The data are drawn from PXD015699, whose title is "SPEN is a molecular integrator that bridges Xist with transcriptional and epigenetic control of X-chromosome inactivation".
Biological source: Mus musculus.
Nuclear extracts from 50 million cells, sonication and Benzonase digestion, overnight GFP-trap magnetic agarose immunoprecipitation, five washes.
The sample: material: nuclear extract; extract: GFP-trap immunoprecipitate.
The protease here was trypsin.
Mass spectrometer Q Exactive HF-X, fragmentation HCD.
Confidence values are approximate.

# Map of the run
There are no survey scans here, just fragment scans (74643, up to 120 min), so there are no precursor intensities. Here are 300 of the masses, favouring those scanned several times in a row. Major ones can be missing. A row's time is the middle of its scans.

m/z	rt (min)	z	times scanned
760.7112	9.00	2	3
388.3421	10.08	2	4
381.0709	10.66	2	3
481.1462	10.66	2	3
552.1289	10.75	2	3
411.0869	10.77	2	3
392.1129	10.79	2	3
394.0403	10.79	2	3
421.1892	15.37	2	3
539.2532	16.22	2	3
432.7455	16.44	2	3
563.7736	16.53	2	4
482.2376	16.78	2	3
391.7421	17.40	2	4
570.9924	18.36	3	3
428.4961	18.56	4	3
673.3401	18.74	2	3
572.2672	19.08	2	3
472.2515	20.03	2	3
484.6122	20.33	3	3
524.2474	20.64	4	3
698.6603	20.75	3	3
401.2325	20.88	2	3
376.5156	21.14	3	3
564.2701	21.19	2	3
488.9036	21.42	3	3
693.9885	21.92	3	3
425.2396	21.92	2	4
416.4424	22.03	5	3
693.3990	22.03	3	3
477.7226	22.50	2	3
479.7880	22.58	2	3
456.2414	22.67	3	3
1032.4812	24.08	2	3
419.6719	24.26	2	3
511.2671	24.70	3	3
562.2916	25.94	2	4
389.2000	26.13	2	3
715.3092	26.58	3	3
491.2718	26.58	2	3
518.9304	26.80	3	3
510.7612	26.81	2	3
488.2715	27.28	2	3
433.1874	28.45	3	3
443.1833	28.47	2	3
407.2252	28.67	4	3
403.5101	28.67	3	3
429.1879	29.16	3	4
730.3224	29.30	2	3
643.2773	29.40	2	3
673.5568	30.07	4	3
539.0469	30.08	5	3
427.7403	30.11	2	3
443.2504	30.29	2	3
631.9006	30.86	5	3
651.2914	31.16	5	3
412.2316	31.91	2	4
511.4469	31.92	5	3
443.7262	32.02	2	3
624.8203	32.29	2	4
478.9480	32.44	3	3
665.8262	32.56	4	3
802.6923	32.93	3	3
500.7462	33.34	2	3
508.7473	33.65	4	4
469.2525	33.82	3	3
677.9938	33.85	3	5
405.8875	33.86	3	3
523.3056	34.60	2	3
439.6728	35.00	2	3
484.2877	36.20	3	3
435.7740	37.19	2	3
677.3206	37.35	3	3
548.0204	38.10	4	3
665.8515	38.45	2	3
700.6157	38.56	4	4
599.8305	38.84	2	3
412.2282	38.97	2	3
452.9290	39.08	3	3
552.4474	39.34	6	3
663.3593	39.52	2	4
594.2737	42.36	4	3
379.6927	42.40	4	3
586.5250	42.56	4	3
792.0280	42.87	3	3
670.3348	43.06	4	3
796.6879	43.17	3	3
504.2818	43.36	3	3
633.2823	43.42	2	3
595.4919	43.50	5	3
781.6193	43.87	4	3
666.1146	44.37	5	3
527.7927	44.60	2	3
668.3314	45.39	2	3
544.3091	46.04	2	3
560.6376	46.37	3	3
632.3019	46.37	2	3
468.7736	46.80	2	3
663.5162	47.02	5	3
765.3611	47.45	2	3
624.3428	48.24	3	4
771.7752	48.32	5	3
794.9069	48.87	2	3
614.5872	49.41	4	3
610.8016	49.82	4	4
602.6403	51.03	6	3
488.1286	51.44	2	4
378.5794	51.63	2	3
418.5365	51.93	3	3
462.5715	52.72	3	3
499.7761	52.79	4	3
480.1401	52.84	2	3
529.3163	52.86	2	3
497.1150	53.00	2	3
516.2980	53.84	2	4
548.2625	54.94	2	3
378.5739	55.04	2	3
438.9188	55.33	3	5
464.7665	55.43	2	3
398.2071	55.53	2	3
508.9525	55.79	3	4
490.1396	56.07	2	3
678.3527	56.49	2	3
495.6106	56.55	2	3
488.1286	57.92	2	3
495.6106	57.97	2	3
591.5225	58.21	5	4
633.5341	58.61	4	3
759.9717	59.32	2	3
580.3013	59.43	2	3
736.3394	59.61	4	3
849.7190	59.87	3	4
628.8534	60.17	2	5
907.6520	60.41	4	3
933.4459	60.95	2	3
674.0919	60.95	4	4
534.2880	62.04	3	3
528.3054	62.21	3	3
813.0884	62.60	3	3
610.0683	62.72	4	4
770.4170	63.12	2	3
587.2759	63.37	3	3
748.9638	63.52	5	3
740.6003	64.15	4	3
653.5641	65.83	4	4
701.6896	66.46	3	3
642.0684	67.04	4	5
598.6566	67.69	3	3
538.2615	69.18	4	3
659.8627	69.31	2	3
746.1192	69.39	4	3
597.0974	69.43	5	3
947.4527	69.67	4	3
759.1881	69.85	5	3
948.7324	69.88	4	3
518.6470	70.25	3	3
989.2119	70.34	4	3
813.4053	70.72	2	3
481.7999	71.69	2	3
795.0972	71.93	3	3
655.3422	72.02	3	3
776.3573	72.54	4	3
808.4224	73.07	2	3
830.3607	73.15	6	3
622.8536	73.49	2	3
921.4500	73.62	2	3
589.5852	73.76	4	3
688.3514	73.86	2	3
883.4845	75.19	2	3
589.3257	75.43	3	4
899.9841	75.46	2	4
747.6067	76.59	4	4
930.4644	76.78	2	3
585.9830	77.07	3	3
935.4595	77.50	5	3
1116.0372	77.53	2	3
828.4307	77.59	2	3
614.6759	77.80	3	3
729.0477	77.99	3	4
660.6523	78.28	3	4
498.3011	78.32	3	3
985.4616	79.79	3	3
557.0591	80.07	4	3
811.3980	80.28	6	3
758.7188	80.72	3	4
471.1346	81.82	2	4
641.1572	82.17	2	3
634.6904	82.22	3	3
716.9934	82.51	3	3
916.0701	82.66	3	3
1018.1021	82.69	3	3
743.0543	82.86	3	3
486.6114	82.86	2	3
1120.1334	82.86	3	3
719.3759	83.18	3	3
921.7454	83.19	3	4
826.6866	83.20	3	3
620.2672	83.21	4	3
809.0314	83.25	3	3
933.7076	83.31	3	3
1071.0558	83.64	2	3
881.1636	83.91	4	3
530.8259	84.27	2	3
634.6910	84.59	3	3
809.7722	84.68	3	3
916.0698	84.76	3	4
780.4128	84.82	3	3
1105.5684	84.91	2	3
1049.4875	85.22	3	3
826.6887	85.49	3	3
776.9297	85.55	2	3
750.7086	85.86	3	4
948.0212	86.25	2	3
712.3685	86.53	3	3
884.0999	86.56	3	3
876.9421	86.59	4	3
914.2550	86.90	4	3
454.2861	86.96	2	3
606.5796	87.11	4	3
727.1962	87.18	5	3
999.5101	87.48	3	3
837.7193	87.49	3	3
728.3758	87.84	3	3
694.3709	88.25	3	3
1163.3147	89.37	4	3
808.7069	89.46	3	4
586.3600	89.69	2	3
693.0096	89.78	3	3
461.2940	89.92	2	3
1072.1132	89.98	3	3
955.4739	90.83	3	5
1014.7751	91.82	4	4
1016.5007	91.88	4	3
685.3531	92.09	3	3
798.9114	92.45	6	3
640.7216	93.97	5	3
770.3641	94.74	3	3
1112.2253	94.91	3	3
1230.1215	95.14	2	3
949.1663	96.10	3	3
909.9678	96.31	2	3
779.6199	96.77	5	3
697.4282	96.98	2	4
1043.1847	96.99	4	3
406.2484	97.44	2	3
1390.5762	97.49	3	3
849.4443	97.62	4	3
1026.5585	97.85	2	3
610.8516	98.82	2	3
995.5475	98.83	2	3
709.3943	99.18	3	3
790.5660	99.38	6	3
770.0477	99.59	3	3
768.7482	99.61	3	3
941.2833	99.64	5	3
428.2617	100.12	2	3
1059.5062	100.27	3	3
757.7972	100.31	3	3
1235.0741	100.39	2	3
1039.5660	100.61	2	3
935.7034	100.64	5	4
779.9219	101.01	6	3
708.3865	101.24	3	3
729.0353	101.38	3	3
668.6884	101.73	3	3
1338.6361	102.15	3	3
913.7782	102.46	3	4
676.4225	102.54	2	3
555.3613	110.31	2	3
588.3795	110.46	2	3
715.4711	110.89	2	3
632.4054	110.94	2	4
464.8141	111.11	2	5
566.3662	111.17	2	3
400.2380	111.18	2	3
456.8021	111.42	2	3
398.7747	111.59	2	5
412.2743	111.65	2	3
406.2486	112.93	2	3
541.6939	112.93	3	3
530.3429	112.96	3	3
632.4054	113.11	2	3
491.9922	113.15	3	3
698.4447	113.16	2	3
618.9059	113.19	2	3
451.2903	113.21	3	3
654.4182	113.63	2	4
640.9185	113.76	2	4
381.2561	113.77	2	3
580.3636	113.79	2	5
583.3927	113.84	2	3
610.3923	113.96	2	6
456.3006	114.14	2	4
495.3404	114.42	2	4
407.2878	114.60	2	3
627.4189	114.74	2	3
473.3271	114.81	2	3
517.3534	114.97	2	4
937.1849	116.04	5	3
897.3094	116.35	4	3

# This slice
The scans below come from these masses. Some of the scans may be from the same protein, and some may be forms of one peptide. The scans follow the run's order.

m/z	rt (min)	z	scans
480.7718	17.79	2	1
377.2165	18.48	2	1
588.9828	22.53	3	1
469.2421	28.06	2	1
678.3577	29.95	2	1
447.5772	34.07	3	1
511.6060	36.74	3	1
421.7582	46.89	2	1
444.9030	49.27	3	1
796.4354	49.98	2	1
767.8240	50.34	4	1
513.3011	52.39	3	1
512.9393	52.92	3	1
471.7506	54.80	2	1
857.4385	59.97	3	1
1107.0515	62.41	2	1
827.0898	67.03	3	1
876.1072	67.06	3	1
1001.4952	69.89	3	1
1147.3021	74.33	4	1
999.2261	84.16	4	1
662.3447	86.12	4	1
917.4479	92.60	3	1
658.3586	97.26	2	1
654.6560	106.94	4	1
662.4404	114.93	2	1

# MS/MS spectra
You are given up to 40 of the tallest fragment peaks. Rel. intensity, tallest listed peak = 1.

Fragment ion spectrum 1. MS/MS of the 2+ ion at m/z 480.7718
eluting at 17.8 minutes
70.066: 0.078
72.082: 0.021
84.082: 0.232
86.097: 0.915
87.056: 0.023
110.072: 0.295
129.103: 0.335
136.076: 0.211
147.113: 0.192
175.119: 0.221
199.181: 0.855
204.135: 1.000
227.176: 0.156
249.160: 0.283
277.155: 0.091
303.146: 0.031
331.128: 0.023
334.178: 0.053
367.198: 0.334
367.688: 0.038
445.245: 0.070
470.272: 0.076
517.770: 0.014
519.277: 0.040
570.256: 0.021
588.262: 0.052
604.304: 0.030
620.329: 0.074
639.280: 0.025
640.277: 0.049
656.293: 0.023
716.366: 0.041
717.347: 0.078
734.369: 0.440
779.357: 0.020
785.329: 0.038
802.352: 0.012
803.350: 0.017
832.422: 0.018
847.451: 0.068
Identified fragments: immonium K-17 at 84.082, immonium L/I at 86.097, immonium N at 87.056, y(1)-18 at 129.103, y(1) at 147.113, a(2) at 199.181, b(2) at 227.176, internal-NTD at 331.128, y(6)^2+ at 367.688, y(4) at 519.277, y(5) at 620.329, y(6)-17 at 717.347, y(6) at 734.369, y(7) at 847.451
Matches:
1. LINTDKEK	99%

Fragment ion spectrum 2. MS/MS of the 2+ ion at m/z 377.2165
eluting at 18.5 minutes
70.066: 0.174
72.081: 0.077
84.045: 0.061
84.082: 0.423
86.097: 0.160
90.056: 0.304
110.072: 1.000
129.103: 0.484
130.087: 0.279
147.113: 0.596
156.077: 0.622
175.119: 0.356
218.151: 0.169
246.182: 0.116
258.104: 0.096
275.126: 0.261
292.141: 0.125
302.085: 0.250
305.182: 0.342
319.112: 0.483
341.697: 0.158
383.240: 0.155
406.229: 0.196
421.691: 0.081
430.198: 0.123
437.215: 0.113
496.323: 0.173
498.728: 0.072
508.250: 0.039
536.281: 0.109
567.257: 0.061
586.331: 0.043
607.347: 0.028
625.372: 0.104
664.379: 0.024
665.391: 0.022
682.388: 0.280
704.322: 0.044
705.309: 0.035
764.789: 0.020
Identified fragments: immonium V at 72.081, immonium E-18 at 84.045, immonium K-17 at 84.082, immonium L/I at 86.097, immonium H at 110.072, y(1)-18 at 129.103, y(1)-17 at 130.087, y(1) at 147.113, y(2) at 246.182, y(6)^2+ at 341.697, y(3) at 383.240, internal-GEIH at 437.215, y(4) at 496.323, b(5) at 508.250, y(5) at 625.372, y(6)-18 at 664.379, y(6) at 682.388
Matches:
1. AGEIHVK	99%

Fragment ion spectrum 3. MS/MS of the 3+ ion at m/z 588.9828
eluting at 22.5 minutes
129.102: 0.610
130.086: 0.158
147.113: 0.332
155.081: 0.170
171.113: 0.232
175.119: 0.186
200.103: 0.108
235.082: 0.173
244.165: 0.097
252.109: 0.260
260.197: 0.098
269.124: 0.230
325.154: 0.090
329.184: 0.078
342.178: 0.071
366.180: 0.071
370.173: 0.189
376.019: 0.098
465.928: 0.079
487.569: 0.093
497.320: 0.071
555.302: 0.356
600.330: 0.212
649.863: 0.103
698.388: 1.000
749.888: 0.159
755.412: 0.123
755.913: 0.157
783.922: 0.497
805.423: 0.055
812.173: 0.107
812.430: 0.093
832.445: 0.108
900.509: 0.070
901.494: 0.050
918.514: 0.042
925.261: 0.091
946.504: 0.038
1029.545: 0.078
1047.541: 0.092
Identified fragments: y(1)-18 at 129.102, y(1)-17 at 130.086, y(1) at 147.113, internal-PG at 155.081, a(2) at 171.113, y(2) at 244.165, internal-PGN at 269.124, a(4) at 342.178, internal-PGNP at 366.180, b(4) at 370.173, y(18)^3+ at 555.302, y(13)^2+ at 600.330, y(14)^2+ at 649.863, y(15)^2+ at 698.388, y(16)^2+ at 755.412, y(16)^2+ isotope at 755.913, y(17)^2+ at 783.922, y(18)^2+ at 832.445
Matches:
1. TPGNPVSSARKPGSAGGPK	90%

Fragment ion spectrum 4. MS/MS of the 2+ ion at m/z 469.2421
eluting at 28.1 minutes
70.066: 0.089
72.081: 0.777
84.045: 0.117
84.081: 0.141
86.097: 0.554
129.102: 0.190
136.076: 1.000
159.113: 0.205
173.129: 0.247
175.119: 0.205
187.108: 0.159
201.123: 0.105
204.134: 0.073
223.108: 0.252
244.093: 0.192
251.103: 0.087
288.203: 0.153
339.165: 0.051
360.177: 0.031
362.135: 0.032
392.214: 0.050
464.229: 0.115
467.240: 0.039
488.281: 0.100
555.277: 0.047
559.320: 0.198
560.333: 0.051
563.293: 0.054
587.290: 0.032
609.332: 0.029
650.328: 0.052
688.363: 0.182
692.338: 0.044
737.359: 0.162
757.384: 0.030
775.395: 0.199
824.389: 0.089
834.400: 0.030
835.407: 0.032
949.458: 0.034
Identified fragments: immonium V at 72.081, immonium L/I at 86.097, a(2) at 173.129, y(1) at 175.119, b(2) at 201.123, y(4) at 464.229, y(5) at 563.293, y(6) at 650.328, y(7) at 737.359, y(8) at 824.389
Matches:
1. LSSSVSAMR	99%

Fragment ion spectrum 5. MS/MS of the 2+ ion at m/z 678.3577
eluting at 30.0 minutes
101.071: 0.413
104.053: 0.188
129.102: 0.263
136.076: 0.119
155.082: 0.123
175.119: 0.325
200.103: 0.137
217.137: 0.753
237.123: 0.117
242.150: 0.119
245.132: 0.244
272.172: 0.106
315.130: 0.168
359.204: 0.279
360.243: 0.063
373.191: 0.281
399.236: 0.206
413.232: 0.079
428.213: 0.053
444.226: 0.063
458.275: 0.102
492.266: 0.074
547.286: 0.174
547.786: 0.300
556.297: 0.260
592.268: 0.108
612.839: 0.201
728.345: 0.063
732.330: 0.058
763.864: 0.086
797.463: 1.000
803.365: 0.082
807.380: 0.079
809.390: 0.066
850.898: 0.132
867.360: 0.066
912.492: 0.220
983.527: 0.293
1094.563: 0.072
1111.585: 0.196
Identified fragments: immonium Q at 101.071, immonium M at 104.053, y(1) at 175.119, internal-QA at 200.103, a(2) at 217.137, internal-LQ at 242.150, b(2) at 245.132, y(2) at 272.172, internal-QAD at 315.130, y(3) at 359.204, b(3) at 373.191, y(7)^2+ at 399.236, internal-LQAD at 428.213, b(4) at 444.226, y(4) at 458.275, y(9)^2+ at 492.266, y(10)-18^2+ at 547.286, y(10)-17^2+ at 547.786, y(10)^2+ at 556.297, y(11)^2+ at 612.839, y(7) at 797.463, y(8) at 912.492, y(9) at 983.527, y(10)-17 at 1094.563, y(10) at 1111.585
Matches:
1. MLQADPNKVSPR	99%

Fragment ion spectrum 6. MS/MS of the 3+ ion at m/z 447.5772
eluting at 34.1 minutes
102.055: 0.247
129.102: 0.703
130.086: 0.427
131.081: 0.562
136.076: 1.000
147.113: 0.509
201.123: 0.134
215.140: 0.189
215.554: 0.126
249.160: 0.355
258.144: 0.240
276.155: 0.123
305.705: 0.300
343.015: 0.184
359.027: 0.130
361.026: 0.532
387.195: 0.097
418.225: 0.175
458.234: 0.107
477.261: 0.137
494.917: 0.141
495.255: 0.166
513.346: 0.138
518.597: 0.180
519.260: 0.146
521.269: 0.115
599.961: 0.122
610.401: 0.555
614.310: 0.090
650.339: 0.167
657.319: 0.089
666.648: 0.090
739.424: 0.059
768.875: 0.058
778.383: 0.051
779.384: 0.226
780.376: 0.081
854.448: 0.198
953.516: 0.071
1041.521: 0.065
Identified fragments: b(2) at 201.123, y(5)^2+ at 305.705, y(4) at 513.346, y(10)^2+ at 521.269, y(5) at 610.401, y(12)^2+ at 614.310, y(10) at 1041.521
Matches:
1. LSVGGDSDPPLKR	90%

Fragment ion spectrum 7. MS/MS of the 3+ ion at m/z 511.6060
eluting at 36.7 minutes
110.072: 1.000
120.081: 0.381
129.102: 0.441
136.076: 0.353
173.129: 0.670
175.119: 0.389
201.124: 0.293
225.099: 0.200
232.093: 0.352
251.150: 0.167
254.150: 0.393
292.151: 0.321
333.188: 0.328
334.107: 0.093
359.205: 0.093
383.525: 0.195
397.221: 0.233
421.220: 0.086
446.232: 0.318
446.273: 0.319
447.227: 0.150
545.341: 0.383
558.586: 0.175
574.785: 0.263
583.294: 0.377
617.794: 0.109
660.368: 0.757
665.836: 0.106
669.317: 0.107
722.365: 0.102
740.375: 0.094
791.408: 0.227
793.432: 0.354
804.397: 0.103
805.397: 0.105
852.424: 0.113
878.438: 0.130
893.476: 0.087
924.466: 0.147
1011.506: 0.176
Identified fragments: immonium H at 110.072, y(1) at 175.119, b(3)-18 at 254.150, y(5)^2+ at 292.151, y(3) at 359.205, y(7)^2+ at 397.221, y(11)^3+ at 421.220, y(4) at 446.232, y(10)^2+ at 574.785, y(5) at 583.294, b(7)-18 at 722.365, b(7) at 740.375, y(7) at 793.432, y(8) at 924.466, y(9) at 1011.506
Matches:
1. ASLLHSMPLHSSPR	99%
Apparently also in the isolation window: SGSMDVISAR, 2+, precursor 511.75. Ions: b(3) at 232.093, y(3) at 333.188, y(4) at 446.273, y(5) at 545.341, y(6) at 660.368, y(7) at 791.408, y(8) at 878.438

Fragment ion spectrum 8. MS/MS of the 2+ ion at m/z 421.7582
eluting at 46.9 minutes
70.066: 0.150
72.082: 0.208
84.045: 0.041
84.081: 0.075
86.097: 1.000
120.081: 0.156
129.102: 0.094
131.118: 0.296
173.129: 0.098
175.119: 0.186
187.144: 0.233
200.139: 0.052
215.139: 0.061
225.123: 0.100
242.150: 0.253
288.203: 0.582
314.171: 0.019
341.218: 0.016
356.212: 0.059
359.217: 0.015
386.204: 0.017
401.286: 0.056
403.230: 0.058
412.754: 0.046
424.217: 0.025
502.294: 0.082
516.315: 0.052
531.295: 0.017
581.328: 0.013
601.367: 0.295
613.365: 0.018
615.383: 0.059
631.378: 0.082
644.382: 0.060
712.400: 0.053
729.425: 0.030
Identified fragments: immonium V at 72.082, immonium Q-17 at 84.045, immonium L/I at 86.097, y(1) at 175.119, b(2)-17 at 225.123, b(2) at 242.150, y(2) at 288.203, internal-VVD at 314.171, b(3) at 341.218, y(6)-18^2+ at 356.212, y(3)-17 at 386.204, y(3) at 403.230, p-18^2+ at 412.754, y(4) at 502.294, y(5) at 601.367, y(6)-17 at 712.400, y(6) at 729.425
Matches:
1. LQVVDLR	99%

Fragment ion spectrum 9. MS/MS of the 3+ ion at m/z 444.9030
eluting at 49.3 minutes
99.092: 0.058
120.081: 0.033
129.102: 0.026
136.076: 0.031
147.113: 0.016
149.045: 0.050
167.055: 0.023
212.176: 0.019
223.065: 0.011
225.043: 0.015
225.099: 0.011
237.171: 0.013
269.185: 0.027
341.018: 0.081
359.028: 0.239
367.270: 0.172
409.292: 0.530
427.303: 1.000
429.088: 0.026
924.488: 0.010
Identified fragments: y(1)-18 at 129.102, immonium Y at 136.076, y(1) at 147.113, y(7) at 924.488
Matches:
1. LASHWEVSLYK	60%
2. something else	40%

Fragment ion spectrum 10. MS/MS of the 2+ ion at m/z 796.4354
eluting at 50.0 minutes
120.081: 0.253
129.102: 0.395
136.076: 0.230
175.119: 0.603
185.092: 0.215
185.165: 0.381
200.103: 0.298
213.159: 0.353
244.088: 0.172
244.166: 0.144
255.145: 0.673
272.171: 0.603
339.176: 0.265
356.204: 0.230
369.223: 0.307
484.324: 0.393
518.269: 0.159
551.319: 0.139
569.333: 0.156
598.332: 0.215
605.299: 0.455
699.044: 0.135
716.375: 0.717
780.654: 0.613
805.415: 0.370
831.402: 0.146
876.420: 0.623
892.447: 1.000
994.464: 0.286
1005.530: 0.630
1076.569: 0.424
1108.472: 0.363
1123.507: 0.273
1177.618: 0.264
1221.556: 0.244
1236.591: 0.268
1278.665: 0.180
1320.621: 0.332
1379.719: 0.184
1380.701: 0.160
Identified fragments: y(1) at 175.119, a(2) at 185.165, b(2) at 213.159, y(3)-18 at 356.204, y(5) at 518.269, b(6)-18 at 569.333, y(6) at 605.299, y(8) at 805.415, y(9) at 892.447, y(10) at 1005.530, y(11) at 1076.569, y(12) at 1177.618, y(13) at 1278.665, y(14) at 1379.719
Matches:
1. VLTTTALSTVSSGAQR	99%

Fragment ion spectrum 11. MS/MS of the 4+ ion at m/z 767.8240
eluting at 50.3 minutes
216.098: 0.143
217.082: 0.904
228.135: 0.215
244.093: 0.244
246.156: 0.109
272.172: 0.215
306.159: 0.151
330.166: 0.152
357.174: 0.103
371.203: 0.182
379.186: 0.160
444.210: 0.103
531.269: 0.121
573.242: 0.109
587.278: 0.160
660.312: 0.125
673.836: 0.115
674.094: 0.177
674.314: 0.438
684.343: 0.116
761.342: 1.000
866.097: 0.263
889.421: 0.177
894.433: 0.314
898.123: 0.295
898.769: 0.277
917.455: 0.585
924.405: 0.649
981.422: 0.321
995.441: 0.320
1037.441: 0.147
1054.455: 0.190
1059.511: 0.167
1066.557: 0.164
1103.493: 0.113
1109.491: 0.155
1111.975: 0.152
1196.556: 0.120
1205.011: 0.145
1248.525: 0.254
Identified fragments: internal-NE-28 at 216.098, b(2) at 217.082, internal-LN at 228.135, internal-NE at 244.093, b(3) at 330.166, internal-ELN at 357.174, y(3) at 371.203, b(4) at 444.210, b(5) at 573.242, y(5) at 587.278, y(6) at 674.314, y(7) at 761.342, y(8) at 924.405, y(9) at 995.441, b(18)^2+ at 1037.441, y(18)^2+ at 1054.455, y(10) at 1109.491, y(19)^2+ at 1111.975, y(21)^2+ at 1205.011, y(22)^2+ at 1248.525
Matches:
1. SELNESGEDFGEVHENWNAYSSSEHSK	99%

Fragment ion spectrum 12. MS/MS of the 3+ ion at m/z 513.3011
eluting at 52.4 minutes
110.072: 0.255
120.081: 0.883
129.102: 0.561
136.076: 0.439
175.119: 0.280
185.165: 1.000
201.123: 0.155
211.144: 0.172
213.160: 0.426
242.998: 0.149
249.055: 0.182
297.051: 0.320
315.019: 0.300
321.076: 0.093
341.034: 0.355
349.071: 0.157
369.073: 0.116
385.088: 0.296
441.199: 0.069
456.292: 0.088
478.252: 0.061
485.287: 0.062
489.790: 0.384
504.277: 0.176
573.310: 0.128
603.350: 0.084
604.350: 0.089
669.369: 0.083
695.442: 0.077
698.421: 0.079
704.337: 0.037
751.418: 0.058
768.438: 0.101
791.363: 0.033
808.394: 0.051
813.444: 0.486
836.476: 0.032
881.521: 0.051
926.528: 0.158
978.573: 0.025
Identified fragments: none made
Matches: no reliable match

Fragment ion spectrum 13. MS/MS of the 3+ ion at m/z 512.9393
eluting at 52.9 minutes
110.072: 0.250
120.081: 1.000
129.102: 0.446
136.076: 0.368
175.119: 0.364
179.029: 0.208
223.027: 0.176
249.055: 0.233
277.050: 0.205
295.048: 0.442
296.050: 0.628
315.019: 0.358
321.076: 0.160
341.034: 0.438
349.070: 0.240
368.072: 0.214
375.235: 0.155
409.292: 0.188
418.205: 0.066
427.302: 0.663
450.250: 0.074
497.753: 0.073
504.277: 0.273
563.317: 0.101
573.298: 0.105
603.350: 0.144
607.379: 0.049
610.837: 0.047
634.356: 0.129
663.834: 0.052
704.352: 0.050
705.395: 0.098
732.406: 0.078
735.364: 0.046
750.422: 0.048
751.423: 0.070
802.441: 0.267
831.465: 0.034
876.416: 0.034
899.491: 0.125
Identified fragments: y(1) at 175.119, y(3) at 375.235, y(9)^2+ at 450.250, y(5) at 563.317, y(6) at 634.356, y(7) at 705.395, b(8) at 735.364, y(8) at 802.441, y(9) at 899.491
Matches:
1. EGPSLGPPPAASTLSR	90%

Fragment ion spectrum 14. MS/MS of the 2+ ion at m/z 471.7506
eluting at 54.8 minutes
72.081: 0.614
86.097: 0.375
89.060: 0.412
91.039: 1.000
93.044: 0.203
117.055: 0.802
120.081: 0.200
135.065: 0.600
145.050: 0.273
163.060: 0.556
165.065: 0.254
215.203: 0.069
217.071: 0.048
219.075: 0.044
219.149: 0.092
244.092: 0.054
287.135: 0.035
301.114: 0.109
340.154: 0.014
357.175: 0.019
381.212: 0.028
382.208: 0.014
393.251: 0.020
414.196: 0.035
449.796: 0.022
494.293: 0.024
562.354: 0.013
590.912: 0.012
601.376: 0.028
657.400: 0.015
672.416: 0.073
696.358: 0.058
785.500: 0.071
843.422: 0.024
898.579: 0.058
Identified fragments: immonium V at 72.081, immonium L/I at 86.097, immonium F at 120.081, a(2) at 219.149, y(3) at 381.212, y(4) at 494.293, y(6) at 696.358, y(7) at 843.422
Matches:
1. VFSDLSFK	98%

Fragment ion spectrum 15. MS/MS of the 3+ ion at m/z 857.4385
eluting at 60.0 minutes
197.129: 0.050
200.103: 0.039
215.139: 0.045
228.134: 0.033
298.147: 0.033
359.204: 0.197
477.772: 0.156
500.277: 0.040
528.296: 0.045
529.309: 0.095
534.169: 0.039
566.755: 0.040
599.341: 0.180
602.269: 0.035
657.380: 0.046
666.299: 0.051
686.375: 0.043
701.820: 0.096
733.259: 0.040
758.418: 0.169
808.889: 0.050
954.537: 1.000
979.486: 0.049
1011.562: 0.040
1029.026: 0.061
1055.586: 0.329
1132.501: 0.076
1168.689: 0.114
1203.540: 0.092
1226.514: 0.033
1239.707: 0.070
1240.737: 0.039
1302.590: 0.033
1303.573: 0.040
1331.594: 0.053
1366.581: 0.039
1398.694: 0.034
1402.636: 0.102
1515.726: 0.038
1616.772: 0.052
Identified fragments: internal-PV at 197.129, internal-AQ at 200.103, internal-LT at 215.139, y(4)-17^2+ at 228.134, y(3) at 359.204, y(9)^2+ at 477.772, b(4) at 500.277, y(10)^2+ at 528.296, y(5) at 529.309, b(10)^2+ at 566.755, b(5) at 599.341, b(11)^2+ at 602.269, b(12)^2+ at 666.299, b(6) at 686.375, b(13)^2+ at 701.820, y(7) at 758.418, b(15)^2+ at 808.889, y(9) at 954.537, y(10) at 1055.586, b(10) at 1132.501, b(11) at 1203.540, y(12) at 1239.707, b(12) at 1331.594, b(13) at 1402.636, b(14) at 1515.726, b(15) at 1616.772
Matches:
1. KEELVSSEDDAQALTPVTQGLPSR	99%

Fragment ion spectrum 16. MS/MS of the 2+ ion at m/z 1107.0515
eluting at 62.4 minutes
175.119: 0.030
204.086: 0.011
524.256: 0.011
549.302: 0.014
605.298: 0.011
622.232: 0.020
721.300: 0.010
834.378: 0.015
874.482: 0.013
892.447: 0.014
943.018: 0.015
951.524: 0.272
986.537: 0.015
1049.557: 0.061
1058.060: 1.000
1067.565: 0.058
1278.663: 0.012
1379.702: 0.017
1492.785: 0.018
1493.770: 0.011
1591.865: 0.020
Compared with scan 10, the neutral mass is about 621.23 Da heavier. Shared peaks include that scan's y(1), y(6), y(9), y(13) and y(14). Moved by the same mass: scan 10's b(2) to 834.378 (b(8) here).
Identified fragments: y(1) at 175.119, b(6)-98 at 524.256, y(6) at 605.298, b(6) at 622.232, b(7) at 721.300, b(8) at 834.378, y(17)^2+ at 874.482, y(9) at 892.447, y(19)-17^2+ at 943.018, y(19)^2+ at 951.524, p-98^2+ at 1058.060, y(13) at 1278.663, y(14) at 1379.702, y(15) at 1492.785, y(16) at 1591.865
Matches:
1. SGS(ph)PGRVLTTTALSTVSSGAQR	80%
2. S(ph)GSPGRVLTTTALSTVSSGAQR	10%
Positional isomers that this scan does not fully resolve.

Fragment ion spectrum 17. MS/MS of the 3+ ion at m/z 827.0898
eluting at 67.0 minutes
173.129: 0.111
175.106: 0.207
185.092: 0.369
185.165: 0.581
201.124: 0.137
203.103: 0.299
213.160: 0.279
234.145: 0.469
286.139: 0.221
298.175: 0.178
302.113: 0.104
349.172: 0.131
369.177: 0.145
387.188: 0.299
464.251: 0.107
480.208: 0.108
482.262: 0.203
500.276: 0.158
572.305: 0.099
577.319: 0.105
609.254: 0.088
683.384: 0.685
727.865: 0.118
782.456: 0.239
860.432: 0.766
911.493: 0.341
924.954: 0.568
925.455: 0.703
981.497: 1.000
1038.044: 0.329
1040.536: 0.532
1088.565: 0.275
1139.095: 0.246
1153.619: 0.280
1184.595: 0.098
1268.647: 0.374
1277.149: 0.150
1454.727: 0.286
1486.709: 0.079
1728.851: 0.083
Identified fragments: internal-IS-28 at 173.129, a(2) at 175.106, b(2)-18 at 185.092, internal-IS at 201.124, b(2) at 203.103, y(2) at 234.145, b(3)-18 at 286.139, y(3) at 349.172, b(4)-18 at 387.188, y(4) at 480.208, b(5)-18 at 500.276, y(5) at 609.254, y(16)^2+ at 860.432, y(17)^2+ at 924.954, y(17)^2+ isotope at 925.455, y(18)^2+ at 981.497, y(19)^2+ at 1038.044, y(20)^2+ at 1088.565, y(21)^2+ at 1139.095
Matches:
1. TTTTLIEPIRLGGISSTEEMDSK	90%

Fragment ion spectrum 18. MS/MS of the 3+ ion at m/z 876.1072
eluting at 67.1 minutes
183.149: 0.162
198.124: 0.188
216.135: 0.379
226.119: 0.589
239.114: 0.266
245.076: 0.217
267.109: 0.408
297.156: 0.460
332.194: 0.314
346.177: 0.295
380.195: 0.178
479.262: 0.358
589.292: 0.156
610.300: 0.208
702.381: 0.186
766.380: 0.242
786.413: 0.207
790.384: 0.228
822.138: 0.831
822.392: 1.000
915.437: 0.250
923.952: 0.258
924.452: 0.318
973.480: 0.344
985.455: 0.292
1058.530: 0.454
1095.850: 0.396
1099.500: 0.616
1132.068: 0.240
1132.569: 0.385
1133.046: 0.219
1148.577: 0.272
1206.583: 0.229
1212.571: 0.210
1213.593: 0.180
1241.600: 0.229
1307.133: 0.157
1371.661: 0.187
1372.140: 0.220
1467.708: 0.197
Identified fragments: b(3)-18 at 346.177, y(6) at 786.413, y(16)-17^2+ at 915.437, y(16)^2+ at 923.952, y(16)^2+ isotope at 924.452, y(17)^2+ at 973.480, y(19)^2+ at 1058.530, y(20)^2+ at 1132.068, y(20)^2+ isotope at 1132.569, y(13) at 1467.708
Matches:
1. YSLFAVVNHQGTLESGHYTSFIR	90%
Apparently also in the isolation window: SKPGAAM(ox)VEMADGYAVDRAITHLNNNFMFGQK, 4+, precursor 875.67. Ions: b(2) at 216.135, y(3) at 332.194, y(4) at 479.262, y(5) at 610.300, y(8) at 985.455, y(9) at 1099.500

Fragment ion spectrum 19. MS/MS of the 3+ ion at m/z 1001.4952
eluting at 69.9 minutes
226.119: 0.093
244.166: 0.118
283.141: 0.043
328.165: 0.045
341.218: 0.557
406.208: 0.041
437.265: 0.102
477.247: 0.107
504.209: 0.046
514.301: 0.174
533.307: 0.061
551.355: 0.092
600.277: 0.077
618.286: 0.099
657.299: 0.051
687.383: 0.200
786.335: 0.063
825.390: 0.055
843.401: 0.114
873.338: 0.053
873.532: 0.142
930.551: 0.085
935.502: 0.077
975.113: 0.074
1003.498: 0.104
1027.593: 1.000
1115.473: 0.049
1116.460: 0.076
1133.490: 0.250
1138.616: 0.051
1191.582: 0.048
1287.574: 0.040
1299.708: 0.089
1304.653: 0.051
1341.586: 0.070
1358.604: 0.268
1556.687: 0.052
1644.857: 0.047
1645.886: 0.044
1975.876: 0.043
Identified fragments: internal-PQ at 226.119, y(2) at 244.166, b(3) at 283.141, y(3) at 341.218, y(8)^2+ at 437.265, internal-PGPPQ at 477.247, internal-PNYE at 504.209, y(10)^2+ at 514.301, internal-PPQPL at 533.307, y(5) at 551.355, internal-PQPNY at 600.277, internal-PTFGSQ at 618.286, b(6) at 657.299, b(7) at 786.335, y(9) at 930.551, y(19)^2+ at 935.502, y(10) at 1027.593, b(10)-18 at 1115.473, b(10)-17 at 1116.460, b(10) at 1133.490, y(11)-17 at 1138.616, b(12) at 1287.574, y(13) at 1299.708, b(13)-17 at 1341.586, b(13) at 1358.604, b(15) at 1556.687, y(16) at 1644.857, b(19) at 1975.876
Matches:
1. GPQPNYESPYPGAPTFGSQPGPPQPLPPK	99%

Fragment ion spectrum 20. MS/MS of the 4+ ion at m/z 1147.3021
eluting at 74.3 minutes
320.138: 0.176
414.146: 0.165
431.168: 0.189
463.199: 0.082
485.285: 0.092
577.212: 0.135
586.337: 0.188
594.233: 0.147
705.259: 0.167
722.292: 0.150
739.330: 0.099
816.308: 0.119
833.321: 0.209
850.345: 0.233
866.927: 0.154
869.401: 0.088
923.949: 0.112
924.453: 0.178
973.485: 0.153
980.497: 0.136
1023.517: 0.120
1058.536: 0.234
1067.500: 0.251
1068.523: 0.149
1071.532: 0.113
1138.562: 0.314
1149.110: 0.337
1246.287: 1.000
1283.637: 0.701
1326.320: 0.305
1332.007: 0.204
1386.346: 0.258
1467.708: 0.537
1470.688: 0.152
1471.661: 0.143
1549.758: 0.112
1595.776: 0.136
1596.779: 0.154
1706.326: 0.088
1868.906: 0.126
Relative to scan 18, the neutral mass is about 1959.88 Da heavier. Shared peaks include that scan's y(13), y(16)^2+, y(17)^2+ and y(19)^2+.
Identified fragments: b(4)-17 at 414.146, b(4) at 431.168, b(5)-17 at 577.212, b(5) at 594.233, b(6)-17 at 705.259, b(6) at 722.292, b(7)-17 at 833.321, b(7) at 850.345, y(15)^2+ at 866.927, y(16)^2+ at 923.949, y(16)^2+ isotope at 924.453, y(17)^2+ at 973.485, y(8) at 980.497, y(19)^2+ at 1058.536, y(33)^3+ at 1246.287, y(13) at 1467.708, b(13)-18 at 1471.661, y(14) at 1595.776, y(14) isotope at 1596.779, y(30)^2+ at 1706.326, y(33)^2+ at 1868.906
Matches:
1. MNGQYQQPLDSLNNDNKYSLFAVVNHQGTLESGHYTSFIR	90%

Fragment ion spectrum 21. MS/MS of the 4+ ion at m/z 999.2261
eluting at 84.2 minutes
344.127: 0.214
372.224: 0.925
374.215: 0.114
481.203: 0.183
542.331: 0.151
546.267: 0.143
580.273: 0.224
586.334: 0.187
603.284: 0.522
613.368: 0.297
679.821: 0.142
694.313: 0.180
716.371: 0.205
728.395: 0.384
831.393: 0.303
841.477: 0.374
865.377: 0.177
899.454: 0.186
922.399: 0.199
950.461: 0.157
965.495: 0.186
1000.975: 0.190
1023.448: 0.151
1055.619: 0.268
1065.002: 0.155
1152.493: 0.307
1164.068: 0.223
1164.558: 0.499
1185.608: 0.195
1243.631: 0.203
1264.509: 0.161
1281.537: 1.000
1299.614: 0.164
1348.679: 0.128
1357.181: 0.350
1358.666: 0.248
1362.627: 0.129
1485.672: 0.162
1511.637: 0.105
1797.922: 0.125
Identified fragments: internal-PMD at 344.127, y(3) at 372.224, b(4) at 481.203, y(5) at 542.331, b(5) at 580.273, y(6) at 613.368, b(6) at 694.313, y(7) at 728.395, y(8) at 841.477, b(8) at 865.377, y(16)^2+ at 899.454, b(9) at 922.399, b(10) at 1023.448, y(10) at 1055.619, b(11) at 1152.493, y(22)^2+ at 1185.608, b(12)-17 at 1264.509, b(12) at 1281.537, y(25)-17^2+ at 1348.679, y(25)^2+ at 1357.181, y(16) at 1797.922
Matches:
1. (ac)-ATEHVNGNGTEEPMDTTSAVIHSENFQTLLDAGLPQK	90%

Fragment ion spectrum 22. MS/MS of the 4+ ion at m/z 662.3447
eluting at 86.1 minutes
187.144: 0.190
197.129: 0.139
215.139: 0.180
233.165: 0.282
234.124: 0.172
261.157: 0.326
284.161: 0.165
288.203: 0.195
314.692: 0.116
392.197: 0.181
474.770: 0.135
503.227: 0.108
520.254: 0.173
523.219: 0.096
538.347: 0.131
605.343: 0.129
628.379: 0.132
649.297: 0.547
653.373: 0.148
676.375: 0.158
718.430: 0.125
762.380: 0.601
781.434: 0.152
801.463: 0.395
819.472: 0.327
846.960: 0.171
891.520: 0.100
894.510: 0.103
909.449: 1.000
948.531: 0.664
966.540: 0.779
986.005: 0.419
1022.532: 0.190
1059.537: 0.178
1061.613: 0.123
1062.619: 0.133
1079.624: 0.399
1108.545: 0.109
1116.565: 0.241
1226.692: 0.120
Identified fragments: a(2) at 187.144, b(2)-18 at 197.129, b(2) at 215.139, b(3)-18 at 284.161, y(4) at 538.347, y(5) at 653.373, b(6) at 676.375, y(6) at 781.434, y(14)^2+ at 846.960, y(7) at 894.510, y(16)^2+ at 986.005, y(17)^2+ at 1059.537, y(18)^2+ at 1116.565
Matches:
1. LTSINFYDNNISRDVLQDLLHR	90%

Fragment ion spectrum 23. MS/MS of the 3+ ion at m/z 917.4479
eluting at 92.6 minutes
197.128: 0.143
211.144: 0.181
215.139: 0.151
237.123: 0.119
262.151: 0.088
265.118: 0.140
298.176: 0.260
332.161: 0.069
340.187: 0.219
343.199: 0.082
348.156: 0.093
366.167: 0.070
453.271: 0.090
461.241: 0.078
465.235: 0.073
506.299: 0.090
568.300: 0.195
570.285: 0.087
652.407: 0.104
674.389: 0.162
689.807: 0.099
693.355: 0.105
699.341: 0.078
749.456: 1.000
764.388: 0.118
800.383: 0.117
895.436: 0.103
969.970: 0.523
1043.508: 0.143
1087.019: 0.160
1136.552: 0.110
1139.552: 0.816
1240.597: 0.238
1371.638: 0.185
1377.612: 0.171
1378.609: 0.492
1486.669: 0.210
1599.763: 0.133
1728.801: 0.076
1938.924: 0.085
Identified fragments: b(2)-18 at 197.128, internal-PL at 211.144, b(2) at 215.139, internal-TY-28 at 237.123, y(2) at 262.151, internal-TY at 265.118, b(3)-18 at 298.176, internal-SFP at 332.161, internal-PLE at 340.187, internal-TTY-18 at 348.156, internal-TTY at 366.167, internal-PLEL at 453.271, b(4)-18 at 461.241, internal-TTYV at 465.235, internal-PLELD at 568.300, y(10)^2+ at 570.285, y(6) at 693.355, internal-PLELDM at 699.341, y(7) at 764.388, y(14)^2+ at 800.383, y(8) at 895.436, y(17)^2+ at 969.970, y(18)^2+ at 1043.508, y(19)^2+ at 1087.019, y(20)^2+ at 1136.552, y(10) at 1139.552, y(11) at 1240.597, y(12) at 1371.638, y(13) at 1486.669, y(14) at 1599.763, y(15) at 1728.801, y(17) at 1938.924
Matches:
1. ITTYVSFPLELDMTPFMASSKESR	99%

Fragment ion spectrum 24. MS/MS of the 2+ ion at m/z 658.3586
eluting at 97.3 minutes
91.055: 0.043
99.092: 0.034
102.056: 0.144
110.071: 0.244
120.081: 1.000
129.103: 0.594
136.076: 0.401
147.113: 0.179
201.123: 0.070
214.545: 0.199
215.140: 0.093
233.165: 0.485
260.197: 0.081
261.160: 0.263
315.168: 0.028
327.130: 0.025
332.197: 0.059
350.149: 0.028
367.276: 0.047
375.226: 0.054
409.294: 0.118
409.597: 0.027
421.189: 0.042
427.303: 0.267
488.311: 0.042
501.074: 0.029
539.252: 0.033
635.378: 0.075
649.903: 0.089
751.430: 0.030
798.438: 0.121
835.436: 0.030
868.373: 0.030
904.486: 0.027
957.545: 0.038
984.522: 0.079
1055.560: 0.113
Identified fragments: immonium F at 120.081, y(1)-18 at 129.103, immonium Y at 136.076, y(1) at 147.113, a(2) at 233.165, y(2) at 260.197, b(2) at 261.160, b(3) at 332.197, internal-WY at 350.149, y(3) at 375.226, internal-AWY at 421.189, y(4) at 488.311, internal-YFLD at 539.252, y(5) at 635.378, y(6) at 798.438, y(7) at 984.522, y(8) at 1055.560
Matches:
1. FLAWYFLDLK	99%

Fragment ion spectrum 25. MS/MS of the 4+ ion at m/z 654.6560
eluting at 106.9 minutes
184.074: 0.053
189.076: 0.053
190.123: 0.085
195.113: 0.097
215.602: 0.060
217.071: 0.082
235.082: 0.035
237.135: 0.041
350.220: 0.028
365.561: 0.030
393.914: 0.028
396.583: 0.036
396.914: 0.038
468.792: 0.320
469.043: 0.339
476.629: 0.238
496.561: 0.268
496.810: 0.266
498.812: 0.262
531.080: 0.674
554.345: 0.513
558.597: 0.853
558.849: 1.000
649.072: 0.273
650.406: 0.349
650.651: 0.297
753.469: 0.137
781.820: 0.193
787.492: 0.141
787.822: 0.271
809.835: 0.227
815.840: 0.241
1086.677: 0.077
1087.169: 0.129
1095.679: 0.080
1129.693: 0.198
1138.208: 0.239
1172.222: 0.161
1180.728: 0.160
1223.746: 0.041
Identified fragments: none made
Matches: none found

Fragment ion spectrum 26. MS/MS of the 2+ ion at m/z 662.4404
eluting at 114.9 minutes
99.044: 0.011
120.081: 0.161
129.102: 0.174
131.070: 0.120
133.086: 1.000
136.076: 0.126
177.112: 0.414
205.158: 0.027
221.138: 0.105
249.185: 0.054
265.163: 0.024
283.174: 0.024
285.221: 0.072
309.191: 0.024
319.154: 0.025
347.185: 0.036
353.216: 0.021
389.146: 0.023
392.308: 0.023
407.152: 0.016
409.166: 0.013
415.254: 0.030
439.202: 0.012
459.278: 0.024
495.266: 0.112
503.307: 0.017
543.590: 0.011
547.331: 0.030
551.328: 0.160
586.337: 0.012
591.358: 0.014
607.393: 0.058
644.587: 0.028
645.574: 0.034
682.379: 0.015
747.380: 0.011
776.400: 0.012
Identified fragments: none made
Matches: no peptide assigned

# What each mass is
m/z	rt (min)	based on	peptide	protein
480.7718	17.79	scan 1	LINTDKEK	Sec24c
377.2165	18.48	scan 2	AGEIHVK	Zc3h11a
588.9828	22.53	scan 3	TPGNPVSSARKPGSAGGPK	Clasp2
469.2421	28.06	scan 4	LSSSVSAMR	Clasp2
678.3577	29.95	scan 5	MLQADPNKVSPR	Rtcb
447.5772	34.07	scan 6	LSVGGDSDPPLKR	Zc3h11a
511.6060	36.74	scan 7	ASLLHSMPLHSSPR	Clasp2
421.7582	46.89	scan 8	LQVVDLR	Pramel30
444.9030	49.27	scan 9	LASHWEVSLYK (uncertain)	Pisd, if the peptide is right
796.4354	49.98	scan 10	VLTTTALSTVSSGAQR	Clasp2
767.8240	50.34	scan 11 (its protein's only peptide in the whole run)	SELNESGEDFGEVHENWNAYSSSEHSK	Naf1 (rests on one peptide)
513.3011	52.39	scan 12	unknown	-
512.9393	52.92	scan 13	EGPSLGPPPAASTLSR	Rnf40
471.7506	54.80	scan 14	VFSDLSFK	Pramel30
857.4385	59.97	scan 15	KEELVSSEDDAQALTPVTQGLPSR	Rnf40
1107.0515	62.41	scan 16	SGS(ph)PGRVLTTTALSTVSSGAQR (site uncertain)	Clasp2
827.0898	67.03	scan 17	TTTTLIEPIRLGGISSTEEMDSK	Rnf40
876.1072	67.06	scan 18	YSLFAVVNHQGTLESGHYTSFIR	Usp22 (or a close relative)
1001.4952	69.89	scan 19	GPQPNYESPYPGAPTFGSQPGPPQPLPPK	Sec24c
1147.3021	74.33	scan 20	MNGQYQQPLDSLNNDNKYSLFAVVNHQGTLESGHYTSFIR	Usp22
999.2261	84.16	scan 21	(ac)-ATEHVNGNGTEEPMDTTSAVIHSENFQTLLDAGLPQK	Syncrip
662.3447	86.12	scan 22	LTSINFYDNNISRDVLQDLLHR	Pramel30
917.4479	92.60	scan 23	ITTYVSFPLELDMTPFMASSKESR	Usp22
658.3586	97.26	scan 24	FLAWYFLDLK	Pan2
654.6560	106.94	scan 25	unknown	-
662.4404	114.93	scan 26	unknown	-

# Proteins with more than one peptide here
- Scans 1 and 19: 2 peptides of SEC24 homolog C, COPII coat complex component (Sec24c, G3X972). These scans cover residues 293-321 and 665-672 of its 1096 residues.
- Scans 2 and 6: 2 peptides of Zinc finger CCCH domain-containing protein 11A (Zc3h11a, Q6NZF1). These scans cover residues 288-300 and 329-335 of its 792 residues.
- Scans 3, 4, 7, 10 and 16: 5 peptides of CLIP-associating protein 2 (Clasp2, Q8BRT1). These scans cover residues 40-58, 467-488, 567-575 and 994-1007 of its 1286 residues.
- Scans 8, 14 and 22: 3 peptides of PRAME like 30 (Pramel30, L7MU96). These scans cover residues 100-106, 146-153 and 377-398 of its 475 residues.
- Scans 13, 15 and 17: 3 peptides of E3 ubiquitin-protein ligase BRE1B (Rnf40, Q3U319). These scans cover residues 28-50, 579-602 and 618-633 of its 1001 residues.
- Scans 18, 20 and 23: 3 peptides of Ubiquitin carboxyl-terminal hydrolase 22 (Usp22, Q5DU02). These scans cover residues 422-485 of its 525 residues. 1 of the peptides could also come from a close relative.